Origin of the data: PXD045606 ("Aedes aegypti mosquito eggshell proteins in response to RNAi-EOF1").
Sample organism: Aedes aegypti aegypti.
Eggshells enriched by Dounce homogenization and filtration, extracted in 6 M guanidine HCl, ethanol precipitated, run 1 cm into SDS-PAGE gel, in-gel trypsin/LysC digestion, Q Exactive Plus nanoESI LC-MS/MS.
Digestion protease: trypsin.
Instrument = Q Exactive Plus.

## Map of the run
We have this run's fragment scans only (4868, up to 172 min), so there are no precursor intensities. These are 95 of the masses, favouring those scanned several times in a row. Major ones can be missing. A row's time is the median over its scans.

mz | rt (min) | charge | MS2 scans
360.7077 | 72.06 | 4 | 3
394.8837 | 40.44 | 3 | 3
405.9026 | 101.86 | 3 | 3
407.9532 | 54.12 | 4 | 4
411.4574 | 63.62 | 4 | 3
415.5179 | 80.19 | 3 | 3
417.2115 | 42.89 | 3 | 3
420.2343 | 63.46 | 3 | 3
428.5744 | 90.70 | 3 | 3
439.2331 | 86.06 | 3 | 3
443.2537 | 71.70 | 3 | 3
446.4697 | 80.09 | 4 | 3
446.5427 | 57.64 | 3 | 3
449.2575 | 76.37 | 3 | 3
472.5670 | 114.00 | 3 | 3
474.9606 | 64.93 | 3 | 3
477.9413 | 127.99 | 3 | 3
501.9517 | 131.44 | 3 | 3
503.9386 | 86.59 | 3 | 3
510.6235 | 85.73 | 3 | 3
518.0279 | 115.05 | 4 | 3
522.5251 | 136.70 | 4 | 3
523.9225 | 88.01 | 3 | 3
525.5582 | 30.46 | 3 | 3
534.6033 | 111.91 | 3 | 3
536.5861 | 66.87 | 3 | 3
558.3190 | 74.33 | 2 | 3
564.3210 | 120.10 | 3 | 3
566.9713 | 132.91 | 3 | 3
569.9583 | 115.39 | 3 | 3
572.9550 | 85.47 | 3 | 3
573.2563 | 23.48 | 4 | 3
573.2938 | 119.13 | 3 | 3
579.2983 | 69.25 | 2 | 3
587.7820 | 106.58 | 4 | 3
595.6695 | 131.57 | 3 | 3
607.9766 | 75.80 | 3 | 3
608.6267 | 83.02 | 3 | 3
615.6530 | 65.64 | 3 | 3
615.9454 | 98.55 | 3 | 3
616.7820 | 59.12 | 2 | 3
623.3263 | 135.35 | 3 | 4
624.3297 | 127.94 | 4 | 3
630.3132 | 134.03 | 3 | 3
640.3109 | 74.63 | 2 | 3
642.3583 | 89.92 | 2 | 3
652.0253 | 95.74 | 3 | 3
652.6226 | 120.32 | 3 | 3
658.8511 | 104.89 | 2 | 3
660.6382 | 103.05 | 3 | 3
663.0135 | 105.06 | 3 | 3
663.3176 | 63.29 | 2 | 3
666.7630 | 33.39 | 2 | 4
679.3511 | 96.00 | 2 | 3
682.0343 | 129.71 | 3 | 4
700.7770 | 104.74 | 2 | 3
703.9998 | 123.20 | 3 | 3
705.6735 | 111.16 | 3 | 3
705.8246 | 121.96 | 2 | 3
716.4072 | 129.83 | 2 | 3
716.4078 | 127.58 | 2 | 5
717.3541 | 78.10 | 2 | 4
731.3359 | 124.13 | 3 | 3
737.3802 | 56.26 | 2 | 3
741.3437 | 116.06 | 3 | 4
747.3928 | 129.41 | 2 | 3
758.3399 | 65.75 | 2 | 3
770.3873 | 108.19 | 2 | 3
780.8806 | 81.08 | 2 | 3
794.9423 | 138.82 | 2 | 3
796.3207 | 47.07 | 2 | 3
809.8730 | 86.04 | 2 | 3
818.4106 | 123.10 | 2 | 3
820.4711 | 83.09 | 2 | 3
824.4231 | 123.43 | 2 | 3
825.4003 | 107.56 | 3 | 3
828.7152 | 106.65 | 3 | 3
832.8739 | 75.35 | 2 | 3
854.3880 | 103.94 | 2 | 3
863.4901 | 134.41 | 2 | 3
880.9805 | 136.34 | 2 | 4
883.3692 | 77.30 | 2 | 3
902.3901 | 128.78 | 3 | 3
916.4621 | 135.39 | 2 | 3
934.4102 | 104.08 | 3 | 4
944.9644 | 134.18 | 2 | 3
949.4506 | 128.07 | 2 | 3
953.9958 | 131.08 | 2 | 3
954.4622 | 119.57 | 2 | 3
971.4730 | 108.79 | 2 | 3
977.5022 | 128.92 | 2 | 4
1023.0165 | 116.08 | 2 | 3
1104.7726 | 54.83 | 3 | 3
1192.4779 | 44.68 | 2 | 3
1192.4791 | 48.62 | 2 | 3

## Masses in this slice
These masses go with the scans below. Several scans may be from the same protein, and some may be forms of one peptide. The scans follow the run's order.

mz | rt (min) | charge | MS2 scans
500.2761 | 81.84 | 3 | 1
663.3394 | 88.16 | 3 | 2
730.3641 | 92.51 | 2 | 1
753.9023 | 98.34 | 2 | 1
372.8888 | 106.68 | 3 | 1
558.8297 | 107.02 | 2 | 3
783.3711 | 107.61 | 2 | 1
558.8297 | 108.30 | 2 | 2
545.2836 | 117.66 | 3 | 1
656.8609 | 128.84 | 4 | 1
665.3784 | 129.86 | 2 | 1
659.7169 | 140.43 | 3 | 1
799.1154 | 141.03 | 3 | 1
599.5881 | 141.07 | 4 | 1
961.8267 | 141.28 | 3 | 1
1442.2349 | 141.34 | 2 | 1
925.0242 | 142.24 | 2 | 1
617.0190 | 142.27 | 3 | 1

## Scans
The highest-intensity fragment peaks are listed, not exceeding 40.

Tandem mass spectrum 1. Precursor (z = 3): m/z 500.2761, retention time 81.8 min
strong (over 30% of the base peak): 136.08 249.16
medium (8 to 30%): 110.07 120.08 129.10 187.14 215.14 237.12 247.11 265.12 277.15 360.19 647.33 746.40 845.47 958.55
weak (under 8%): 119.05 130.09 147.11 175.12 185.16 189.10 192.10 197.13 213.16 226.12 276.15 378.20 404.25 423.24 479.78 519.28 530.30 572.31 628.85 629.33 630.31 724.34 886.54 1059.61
First choice: YLYTLVVQDKEK (confidence 99%)
Source protein: Large ribosomal subunit protein eL38 (RpL38, Q1HRT4)
Peak labels:
y1	147.11
y2	276.15
y3	404.25
y4	519.28
y5	647.33
y6	746.40
y7	845.47
y7++	423.24
y8	958.55
y8++	479.78
y9	1059.61
y9++	530.30
b2	277.15
y1-H2O	129.10
y1-NH3	130.09
y5-H2O	629.33
y5-NH3	630.31
a2	249.16
internal-LV-CO	185.16
internal-TL-CO	187.14
internal-TL-H2O	197.13
internal-LV	213.16
internal-TL	215.14
internal-YT-CO	237.12
internal-YT-H2O	247.11
internal-YT	265.12
internal-LYT-H2O	360.19
internal-LYT	378.20
Imm-Y	136.08

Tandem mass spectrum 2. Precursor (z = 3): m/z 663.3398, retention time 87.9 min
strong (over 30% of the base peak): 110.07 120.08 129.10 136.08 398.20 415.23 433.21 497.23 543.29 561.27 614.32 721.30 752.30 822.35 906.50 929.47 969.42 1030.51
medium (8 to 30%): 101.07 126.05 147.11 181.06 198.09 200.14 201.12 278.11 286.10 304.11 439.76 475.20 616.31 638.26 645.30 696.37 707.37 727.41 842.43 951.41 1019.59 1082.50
First choice: AKPGLNDPIIFTC(cam)QSGNR (confidence 90%)
Source protein: AAEL007339-PA (AaeL_AAEL007339, A0A1S4FG59)
Peak labels:
y4	433.21
y5	561.27
y6	721.30
y7	822.35
y8	969.42
y9	1082.50
b2	200.14
b7	696.37
b9	906.50
b10	1019.59
y8-H2O	951.41
internal-PGLND	497.23
Imm-Q	101.07
Imm-F	120.08

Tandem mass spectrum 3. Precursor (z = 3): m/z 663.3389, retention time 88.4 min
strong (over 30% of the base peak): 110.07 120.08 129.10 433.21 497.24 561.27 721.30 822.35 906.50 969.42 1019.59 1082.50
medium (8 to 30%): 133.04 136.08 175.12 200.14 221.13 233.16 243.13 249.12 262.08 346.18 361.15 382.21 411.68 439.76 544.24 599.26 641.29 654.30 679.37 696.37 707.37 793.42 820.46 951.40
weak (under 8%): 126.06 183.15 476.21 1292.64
The same precursor as scan 2. The peaks in common include that scan's b9, b10, y4, y5, y6, y7, y8 and y9.
First choice: AKPGLNDPIIFTC(cam)QSGNR (confidence 98%)
Source protein: AAEL007339-PA (AaeL_AAEL007339, A0A1S4FG59)
Peak labels:
y1	175.12
y3	346.18
y4	433.21
y5	561.27
y6	721.30
y6++	361.15
y7	822.35
y7++	411.68
y8	969.42
y9	1082.50
y11	1292.64
b2	200.14
b7	696.37
b8	793.42
b9	906.50
b10	1019.59
y5-NH3	544.24
y8-H2O	951.40
y8-H2O++	476.21
internal-FT-CO	221.13
internal-FT	249.12
internal-TC(cam)	262.08
internal-PGLN	382.21
internal-PGLND	497.24
Imm-F	120.08
Imm-C(cam)	133.04

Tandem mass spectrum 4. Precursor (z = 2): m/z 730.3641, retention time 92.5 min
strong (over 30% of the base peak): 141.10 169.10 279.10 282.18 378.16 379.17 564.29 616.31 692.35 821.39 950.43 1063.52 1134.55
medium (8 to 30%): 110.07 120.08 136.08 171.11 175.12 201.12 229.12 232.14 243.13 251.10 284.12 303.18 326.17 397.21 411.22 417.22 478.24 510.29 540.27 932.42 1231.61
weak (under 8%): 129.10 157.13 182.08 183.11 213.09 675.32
First choice: LDPALEEQFNAGR (confidence 99%)
Source protein: 40S ribosomal protein S8 (AaeL_AAEL008103, Q0IER4)
Peak labels:
y1	175.12
y2	232.14
y3	303.18
y4	417.22
y5	564.29
y6	692.35
y7	821.39
y8	950.43
y9	1063.52
y10	1134.55
y11	1231.61
y11++	616.31
b2	229.12
b3	326.17
b4	397.21
b5	510.29
y6-NH3	675.32
y8-H2O	932.42
a2	201.12
internal-PA-CO	141.10
internal-PA	169.10
internal-DP	213.09
internal-LE	243.13
internal-PAL	282.18
internal-DPA	284.12
internal-PALE	411.22
internal-PALEE	540.27
Imm-F	120.08

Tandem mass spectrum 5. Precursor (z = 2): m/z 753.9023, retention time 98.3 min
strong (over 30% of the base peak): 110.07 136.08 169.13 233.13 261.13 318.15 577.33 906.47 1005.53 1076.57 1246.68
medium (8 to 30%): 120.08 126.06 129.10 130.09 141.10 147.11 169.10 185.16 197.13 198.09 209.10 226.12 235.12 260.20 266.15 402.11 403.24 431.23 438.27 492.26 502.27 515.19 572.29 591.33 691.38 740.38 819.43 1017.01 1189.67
First choice: M(ox)LGLAVSQNPGYLK (confidence 99%)
Source protein: AAEL012282-PC (AaeL_AAEL012282, Q16MJ2)
Peak labels:
y1	147.11
y2	260.20
y5	577.33
y6	691.38
y7	819.43
y8	906.47
y9	1005.53
y10	1076.57
y12	1246.68
b2	261.13
b3	318.15
b4	431.23
b5	502.27
y1-H2O	129.10
y1-NH3	130.09
b2-CH4SO	197.13
b5-CH4SO	438.27
a2	233.13
a4	403.24
Imm-Y	136.08

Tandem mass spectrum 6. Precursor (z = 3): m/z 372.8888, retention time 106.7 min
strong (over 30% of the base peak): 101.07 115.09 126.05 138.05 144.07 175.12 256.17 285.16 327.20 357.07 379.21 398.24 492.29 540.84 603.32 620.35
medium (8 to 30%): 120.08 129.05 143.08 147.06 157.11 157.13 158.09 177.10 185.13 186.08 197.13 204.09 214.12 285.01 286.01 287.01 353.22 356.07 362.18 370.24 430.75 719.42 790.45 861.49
First choice: AALAAVQLGFR (confidence 99%)
Source protein: AAEL007339-PA (AaeL_AAEL007339, A0A1S4FG59)
Peak labels:
y1	175.12
y3	379.21
y4	492.29
y5	620.35
y6	719.42
y7	790.45
y8	861.49
b2	143.08
b3	256.17
b4	327.20
b5	398.24
y1-H2O	157.11
y1-NH3	158.09
y3-NH3	362.18
y5-NH3	603.32
a2	115.09
a5	370.24
internal-AL-CO	157.13
internal-AL	185.13
Imm-Q	101.07
Imm-F	120.08

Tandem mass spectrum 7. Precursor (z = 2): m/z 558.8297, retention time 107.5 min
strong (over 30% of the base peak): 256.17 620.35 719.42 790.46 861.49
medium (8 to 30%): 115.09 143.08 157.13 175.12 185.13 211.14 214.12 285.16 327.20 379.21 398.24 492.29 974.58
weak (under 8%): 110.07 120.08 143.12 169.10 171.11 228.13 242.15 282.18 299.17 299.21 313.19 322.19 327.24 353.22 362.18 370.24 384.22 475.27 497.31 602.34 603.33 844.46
Same neutral mass as scan 6, at another charge. The peaks in common include that scan's b5, y1, y3, y4, y5, y6, y7 and y8.
First choice: AALAAVQLGFR (confidence 99%)
Source protein: AAEL007339-PA (AaeL_AAEL007339, A0A1S4FG59)
Peak labels:
y1	175.12
y2	322.19
y3	379.21
y4	492.29
y5	620.35
y6	719.42
y7	790.46
y8	861.49
y9	974.58
b2	143.08
b3	256.17
b4	327.20
b5	398.24
b6	497.31
y3-NH3	362.18
y4-NH3	475.27
y5-NH3	603.33
y8-NH3	844.46
a2	115.09
a4	299.21
a5	370.24
internal-AV-CO	143.12
internal-AL-CO	157.13
internal-AV	171.11
internal-AL	185.13
internal-VQ	228.13
internal-QL	242.15
internal-AVQ	299.17
Imm-F	120.08

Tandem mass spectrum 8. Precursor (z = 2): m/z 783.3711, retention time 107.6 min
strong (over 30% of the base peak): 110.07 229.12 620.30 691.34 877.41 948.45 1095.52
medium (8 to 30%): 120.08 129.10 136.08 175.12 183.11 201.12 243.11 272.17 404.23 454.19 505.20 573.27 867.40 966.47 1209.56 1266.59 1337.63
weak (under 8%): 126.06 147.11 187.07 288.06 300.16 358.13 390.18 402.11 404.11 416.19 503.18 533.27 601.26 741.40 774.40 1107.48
First choice: LDAGNFAWASEGTAR (confidence 99%)
Source protein: 40S ribosomal protein S8 (AaeL_AAEL008103, Q0IER4)
Peak labels:
y1	175.12
y4	404.23
y5	533.27
y6	620.30
y7	691.34
y8	877.41
y9	948.45
y10	1095.52
y11	1209.56
y12	1266.59
y13	1337.63
b2	229.12
b3	300.16
b5-NH3	454.19
b6-NH3	601.26
a2	201.12
internal-DA	187.07
internal-AGN	243.11
internal-DAGN	358.13
internal-AGNF	390.18
internal-AWAS	416.19
Imm-F	120.08

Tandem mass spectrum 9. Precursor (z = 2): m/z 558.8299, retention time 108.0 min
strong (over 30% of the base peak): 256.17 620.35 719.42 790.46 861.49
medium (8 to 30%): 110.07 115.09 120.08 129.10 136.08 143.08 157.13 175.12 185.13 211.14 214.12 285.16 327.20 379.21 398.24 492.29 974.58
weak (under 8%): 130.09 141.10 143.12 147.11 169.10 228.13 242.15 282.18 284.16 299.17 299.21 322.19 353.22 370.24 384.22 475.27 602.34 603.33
The same precursor as scan 7. Recurring here: that scan's y2, y3, y4, y5, y6, y7, y8 and y9.
First choice: AALAAVQLGFR (confidence 99%)
Source protein: AAEL007339-PA (AaeL_AAEL007339, A0A1S4FG59)
Peak labels:
y1	175.12
y2	322.19
y3	379.21
y4	492.29
y5	620.35
y6	719.42
y7	790.46
y8	861.49
y9	974.58
b2	143.08
b3	256.17
b4	327.20
b5	398.24
y4-NH3	475.27
y5-NH3	603.33
a2	115.09
a4	299.21
a5	370.24
internal-AL-CO	157.13
internal-AL	185.13
internal-VQ	228.13
internal-QL	242.15
internal-AVQ	299.17
Imm-F	120.08

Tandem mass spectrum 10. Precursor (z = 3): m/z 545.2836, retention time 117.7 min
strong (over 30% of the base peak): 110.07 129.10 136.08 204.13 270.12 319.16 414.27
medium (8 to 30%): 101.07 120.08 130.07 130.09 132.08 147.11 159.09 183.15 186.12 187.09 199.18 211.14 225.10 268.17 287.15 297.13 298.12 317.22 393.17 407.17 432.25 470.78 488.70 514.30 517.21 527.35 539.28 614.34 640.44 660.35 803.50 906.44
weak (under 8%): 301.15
First choice: QWYESHYLLPLGK (confidence 99%)
Source protein: 40S ribosomal protein S8 (AaeL_AAEL008103, Q0IER4)
Peak labels:
y1	147.11
y2	204.13
y3	317.22
y4	414.27
y5	527.35
y6	640.44
y7	803.50
y8++	470.78
y9++	514.30
y11++	660.35
y1-H2O	129.10
y1-NH3	130.09
y2-H2O	186.12
b2-H2O	297.13
b2-NH3	298.12
b6-H2O++	407.17
b7-H2O++	488.70
a1	101.07
a2	287.15
precursor-H2O+++	539.28
internal-LP-CO	183.15
internal-LP	211.14
internal-SH	225.10
internal-PLG	268.17
internal-YESH	517.21
Imm-H	110.07
Imm-Y	136.08
Imm-W	159.09

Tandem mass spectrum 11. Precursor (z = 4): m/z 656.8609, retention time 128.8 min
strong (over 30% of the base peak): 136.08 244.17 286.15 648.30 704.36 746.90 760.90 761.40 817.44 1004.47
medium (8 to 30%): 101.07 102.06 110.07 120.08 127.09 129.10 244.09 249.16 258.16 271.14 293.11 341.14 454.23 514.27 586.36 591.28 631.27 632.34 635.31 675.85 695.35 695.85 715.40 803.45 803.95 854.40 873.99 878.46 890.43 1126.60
First choice: RPLGFEALNQHSGLILYETQIPK (confidence 90%)
Source protein: Uncharacterized protein (5565073, A0A6I8T9X4)
Peak labels:
y2	244.17
y5	586.36
y6	715.40
y7	878.46
b10	1126.60
b11++	632.34
b12++	675.85
b13++	704.36
b14++	760.90
b15++	817.44
b16++	873.99
y1-H2O	129.10
b13-H2O++	695.35
b13-NH3++	695.85
internal-YE	293.11
Imm-Q	101.07
Imm-E	102.06
Imm-H	110.07
Imm-F	120.08
Imm-Y	136.08
b14++ iso1	761.40
Looks chimeric with: VWLDPNEINEIGNTNSR (3+), giving b2 286.15, b4 514.27, y5 591.28, y6 648.30, b7 854.40, y8 890.43, y9 1004.47

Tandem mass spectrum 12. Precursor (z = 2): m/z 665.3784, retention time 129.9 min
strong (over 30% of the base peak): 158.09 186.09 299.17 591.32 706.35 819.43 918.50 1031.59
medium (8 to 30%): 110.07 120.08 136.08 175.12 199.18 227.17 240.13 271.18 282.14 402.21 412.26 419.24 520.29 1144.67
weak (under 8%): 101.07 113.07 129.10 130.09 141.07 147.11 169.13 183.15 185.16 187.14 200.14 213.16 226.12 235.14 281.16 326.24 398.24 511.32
First choice: NAIIVIDATPFR (confidence 99%)
Source protein: 40S ribosomal protein S8 (AaeL_AAEL008103, Q0IER4)
Peak labels:
y1	175.12
y3	419.24
y4	520.29
y5	591.32
y6	706.35
y7	819.43
y8	918.50
y9	1031.59
y10	1144.67
b2	186.09
b3	299.17
b4	412.26
b5	511.32
y3-NH3	402.21
b3-H2O	281.16
b3-NH3	282.14
a2	158.09
a3	271.18
internal-IV-CO	185.16
internal-II-CO	199.18
internal-IV	213.16
internal-II	227.17
internal-IIV	326.24
Imm-F	120.08

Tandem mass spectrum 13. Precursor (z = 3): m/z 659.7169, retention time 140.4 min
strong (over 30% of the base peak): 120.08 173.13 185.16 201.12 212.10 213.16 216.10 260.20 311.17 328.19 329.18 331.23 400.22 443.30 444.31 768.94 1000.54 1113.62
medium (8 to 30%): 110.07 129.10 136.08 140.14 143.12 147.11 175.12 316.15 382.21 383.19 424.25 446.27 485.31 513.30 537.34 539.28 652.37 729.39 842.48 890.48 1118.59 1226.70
First choice: VLDLPNVILGTLGNDPAKK (confidence 99%)
Source protein: AAEL001588-PA (AaeL_AAEL001588, A0A1S4EZ67)
Peak labels:
y1	147.11
y4	443.30
y7	729.39
y8	842.48
y10	1000.54
y11	1113.62
y12	1226.70
y15++	768.94
b2	213.16
b3	328.19
b6	652.37
y1-H2O	129.10
a2	185.16
internal-PNV	311.17
internal-GTLG	329.18
internal-LPNV	424.25
internal-PNVIL	537.34

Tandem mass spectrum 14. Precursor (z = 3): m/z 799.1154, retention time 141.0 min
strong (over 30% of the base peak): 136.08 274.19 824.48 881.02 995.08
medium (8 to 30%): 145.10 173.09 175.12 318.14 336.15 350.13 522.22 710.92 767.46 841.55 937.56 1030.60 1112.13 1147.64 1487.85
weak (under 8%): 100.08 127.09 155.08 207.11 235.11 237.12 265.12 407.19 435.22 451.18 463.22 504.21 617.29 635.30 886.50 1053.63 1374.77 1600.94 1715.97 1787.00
First choice: ATYADIINLPNRPDILLIDVR (confidence 99%)
Source protein: AAEL007339-PA (AaeL_AAEL007339, A0A1S4FG59)
Peak labels:
y1	175.12
y2	274.19
y7	841.55
y9	1053.63
y12++	710.92
y13++	767.46
y14++	824.48
y15++	881.02
y16++	937.56
y17++	995.08
y18++	1030.60
y19++	1112.13
b2	173.09
b3	336.15
b4	407.19
b5	522.22
b6	635.30
b2-H2O	155.08
b3-H2O	318.14
b5-H2O	504.21
b6-H2O	617.29
a2	145.10
internal-YA-CO	207.11
internal-YA	235.11
internal-TY-CO	237.12
internal-TY	265.12
internal-YAD	350.13
internal-TYAD	451.18
internal-YADI	463.22
Imm-Y	136.08

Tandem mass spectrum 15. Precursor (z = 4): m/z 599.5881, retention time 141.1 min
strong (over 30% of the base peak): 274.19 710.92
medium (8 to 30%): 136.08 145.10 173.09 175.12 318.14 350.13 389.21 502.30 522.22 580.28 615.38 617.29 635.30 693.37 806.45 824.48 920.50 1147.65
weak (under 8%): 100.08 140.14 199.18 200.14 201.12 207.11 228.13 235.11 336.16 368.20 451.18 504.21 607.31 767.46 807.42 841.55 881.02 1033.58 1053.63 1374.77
The same neutral mass as scan 14, in a different charge state and at about the same time. The peaks in common include scan 14's y1, y2, y7, y9, y12++, y13++, y14++ and y15++.
First choice: ATYADIINLPNRPDILLIDVR (confidence 99%)
Source protein: AAEL007339-PA (AaeL_AAEL007339, A0A1S4FG59)
Peak labels:
y1	175.12
y2	274.19
y3	389.21
y4	502.30
y5	615.38
y7	841.55
y9	1053.63
y12++	710.92
y13++	767.46
y14++	824.48
y15++	881.02
b2	173.09
b3	336.16
b5	522.22
b6	635.30
b3-H2O	318.14
b5-H2O	504.21
b6-H2O	617.29
a2	145.10
a6	607.31
internal-IN-CO	200.14
internal-YA-CO	207.11
internal-IN	228.13
internal-YA	235.11
internal-YAD	350.13
internal-PNR	368.20
internal-TYAD	451.18
internal-PNRPD	580.28
internal-PNRPDI	693.37
Imm-Y	136.08

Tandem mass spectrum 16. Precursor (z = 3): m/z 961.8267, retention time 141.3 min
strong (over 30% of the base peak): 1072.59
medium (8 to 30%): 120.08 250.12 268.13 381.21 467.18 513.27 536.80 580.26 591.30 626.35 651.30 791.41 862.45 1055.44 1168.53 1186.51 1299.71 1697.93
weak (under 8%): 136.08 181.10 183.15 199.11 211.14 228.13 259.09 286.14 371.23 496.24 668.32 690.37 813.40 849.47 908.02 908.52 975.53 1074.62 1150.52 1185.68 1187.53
First choice: QPEELAC(cam)TGSIPTSINIPLATVSDELK (confidence 90%)
Source protein: AAEL007339-PA (AaeL_AAEL007339, A0A1S4FG59)
Peak labels:
y5	591.30
y6	690.37
y7	791.41
y8	862.45
y9	975.53
y10	1072.59
y10++	536.80
y11	1185.68
y12	1299.71
y16	1697.93
y16++	849.47
b6	668.32
y3-H2O	371.23
b4-NH3	467.18
b5-NH3	580.26
b6-NH3	651.30
b11-H2O	1168.53
internal-PT-H2O	181.10
internal-IP-CO	183.15
internal-PT	199.11
internal-IP	211.14
internal-IN	228.13
internal-EE	259.09
internal-PTS-H2O	268.13
internal-PTS	286.14
internal-PTSIN	513.27
internal-PTSINI	626.35

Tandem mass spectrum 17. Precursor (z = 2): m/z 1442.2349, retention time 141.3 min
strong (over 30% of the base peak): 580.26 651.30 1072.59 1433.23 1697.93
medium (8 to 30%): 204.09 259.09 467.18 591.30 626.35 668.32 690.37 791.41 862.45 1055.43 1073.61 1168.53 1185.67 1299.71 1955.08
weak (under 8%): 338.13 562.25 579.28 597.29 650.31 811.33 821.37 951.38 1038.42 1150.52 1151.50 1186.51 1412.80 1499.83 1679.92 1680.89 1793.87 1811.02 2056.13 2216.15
Same neutral mass as scan 16, in a different charge state and at about the same time. Recurring here: scan 16's y5, y6, y7, y8, y10, y11, y12 and y16.
First choice: QPEELAC(cam)TGSIPTSINIPLATVSDELK (confidence 99%)
Source protein: AAEL007339-PA (AaeL_AAEL007339, A0A1S4FG59)
Peak labels:
y5	591.30
y6	690.37
y7	791.41
y8	862.45
y10	1072.59
y11	1185.67
y12	1299.71
y13	1412.80
y14	1499.83
y16	1697.93
y17	1811.02
y19	1955.08
y21	2216.15
b5	597.29
b6	668.32
y16-H2O	1679.92
b3-NH3	338.13
b4-NH3	467.18
b5-H2O	579.28
b5-NH3	580.26
b6-H2O	650.31
b6-NH3	651.30
b7-NH3	811.33
b11-H2O	1168.53
b17-H2O	1793.87
precursor-H2O++	1433.23
internal-EE	259.09
internal-PTSINI	626.35

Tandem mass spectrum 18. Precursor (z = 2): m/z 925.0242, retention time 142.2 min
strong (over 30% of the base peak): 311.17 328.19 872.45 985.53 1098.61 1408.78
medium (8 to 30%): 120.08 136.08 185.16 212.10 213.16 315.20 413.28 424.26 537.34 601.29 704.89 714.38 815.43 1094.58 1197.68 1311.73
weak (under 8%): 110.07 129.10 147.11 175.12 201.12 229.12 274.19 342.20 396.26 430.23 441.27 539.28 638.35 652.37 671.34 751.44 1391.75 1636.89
Against scan 13, this peptide measures about 128.10 Da lighter. Shared peaks include that scan's b2, b3, b6 and y1. Shifted by that mass: that scan's y4 to 315.20 (y3 here), y7 to 601.29 (y6 here), y8 to 714.38 (y7 here), y10 to 872.45 (y9 here), y11 to 985.53 (y10 here).
First choice: VLDLPNVILGTLGNDPAK (confidence 99%)
Source protein: AAEL001588-PA (AaeL_AAEL001588, A0A1S4EZ67)
Peak labels:
y1	147.11
y3	315.20
y4	430.23
y6	601.29
y7	714.38
y8	815.43
y9	872.45
y10	985.53
y11	1098.61
y12	1197.68
y13	1311.73
y14	1408.78
y14++	704.89
y16	1636.89
b2	213.16
b3	328.19
b4	441.27
b6	652.37
b7	751.44
y1-H2O	129.10
y2-NH3	201.12
y14-NH3	1391.75
a2	185.16
a4	413.28
internal-PN	212.10
internal-LD	229.12
internal-PNV	311.17
internal-LDL	342.20
internal-LPNV	424.26
internal-PNVIL	537.34

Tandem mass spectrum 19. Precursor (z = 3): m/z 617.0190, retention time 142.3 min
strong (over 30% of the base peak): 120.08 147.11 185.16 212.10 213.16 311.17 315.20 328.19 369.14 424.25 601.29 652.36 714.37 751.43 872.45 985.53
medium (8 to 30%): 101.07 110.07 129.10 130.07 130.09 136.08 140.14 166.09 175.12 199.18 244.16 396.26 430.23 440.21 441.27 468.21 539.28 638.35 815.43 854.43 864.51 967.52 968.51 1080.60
The same neutral mass as scan 18, in a different charge state and at about the same time. Recurring here: that scan's y1, y3, y4, y6, y7, y8, y9 and y10.
First choice: VLDLPNVILGTLGNDPAK (confidence 99%)
Source protein: AAEL001588-PA (AaeL_AAEL001588, A0A1S4EZ67)
Peak labels:
y1	147.11
y3	315.20
y4	430.23
y6	601.29
y7	714.37
y8	815.43
y9	872.45
y10	985.53
b2	213.16
b3	328.19
b4	441.27
b6	652.36
b7	751.43
b8	864.51
y1-H2O	129.10
y1-NH3	130.09
y9-H2O	854.43
y10-H2O	967.52
y10-NH3	968.51
y11-H2O	1080.60
a2	185.16
internal-PN	212.10
internal-PNV	311.17
internal-LPNV	424.25
internal-DLPN	440.21

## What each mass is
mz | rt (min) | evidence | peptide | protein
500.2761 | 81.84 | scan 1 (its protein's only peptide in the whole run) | YLYTLVVQDKEK | RpL38 (rests on one peptide)
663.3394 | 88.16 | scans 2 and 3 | AKPGLNDPIIFTC(cam)QSGNR | AAEL007339-PA (A0A1S4FG59)
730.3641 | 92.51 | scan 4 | LDPALEEQFNAGR | 40S ribosomal protein S8 (Q0IER4)
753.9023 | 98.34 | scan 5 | M(ox)LGLAVSQNPGYLK | AAEL012282-PC (Q16MJ2)
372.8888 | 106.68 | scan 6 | AALAAVQLGFR | AAEL007339-PA (A0A1S4FG59)
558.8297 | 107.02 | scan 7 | AALAAVQLGFR | AAEL007339-PA (A0A1S4FG59)
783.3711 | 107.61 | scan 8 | LDAGNFAWASEGTAR | 40S ribosomal protein S8 (Q0IER4)
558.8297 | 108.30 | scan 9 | AALAAVQLGFR | AAEL007339-PA (A0A1S4FG59)
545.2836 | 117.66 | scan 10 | QWYESHYLLPLGK | 40S ribosomal protein S8 (Q0IER4)
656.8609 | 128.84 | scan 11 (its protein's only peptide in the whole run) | RPLGFEALNQHSGLILYETQIPK | Uncharacterized protein (A0A6I8T9X4) (rests on one peptide)
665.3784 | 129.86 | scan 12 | NAIIVIDATPFR | 40S ribosomal protein S8 (Q0IER4)
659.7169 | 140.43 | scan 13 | VLDLPNVILGTLGNDPAKK | AAEL001588-PA (A0A1S4EZ67)
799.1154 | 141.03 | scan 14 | ATYADIINLPNRPDILLIDVR | AAEL007339-PA (A0A1S4FG59)
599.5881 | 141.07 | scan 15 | ATYADIINLPNRPDILLIDVR | AAEL007339-PA (A0A1S4FG59)
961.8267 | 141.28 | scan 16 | QPEELAC(cam)TGSIPTSINIPLATVSDELK | AAEL007339-PA (A0A1S4FG59)
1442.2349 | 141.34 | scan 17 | QPEELAC(cam)TGSIPTSINIPLATVSDELK | AAEL007339-PA (A0A1S4FG59)
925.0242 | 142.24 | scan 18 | VLDLPNVILGTLGNDPAK | AAEL001588-PA (A0A1S4EZ67)
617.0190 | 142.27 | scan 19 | VLDLPNVILGTLGNDPAK | AAEL001588-PA (A0A1S4EZ67)

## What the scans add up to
- Scans 2, 3, 6, 7, 9, 14, 15, 16 and 17: 4 peptides of AAEL007339-PA (AaeL_AAEL007339, A0A1S4FG59). These scans cover residues 43-90, 103-120 and 124-134 of its 166 residues.
- Scans 4, 8, 10 and 12: 4 peptides of 40S ribosomal protein S8 (AaeL_AAEL008103, Q0IER4). These scans cover residues 60-74, 99-123 and 156-168 of its 206 residues.
- Scans 13, 18 and 19: 2 peptides of AAEL001588-PA (AaeL_AAEL001588, A0A1S4EZ67). These scans cover residues 82-100 of its 483 residues.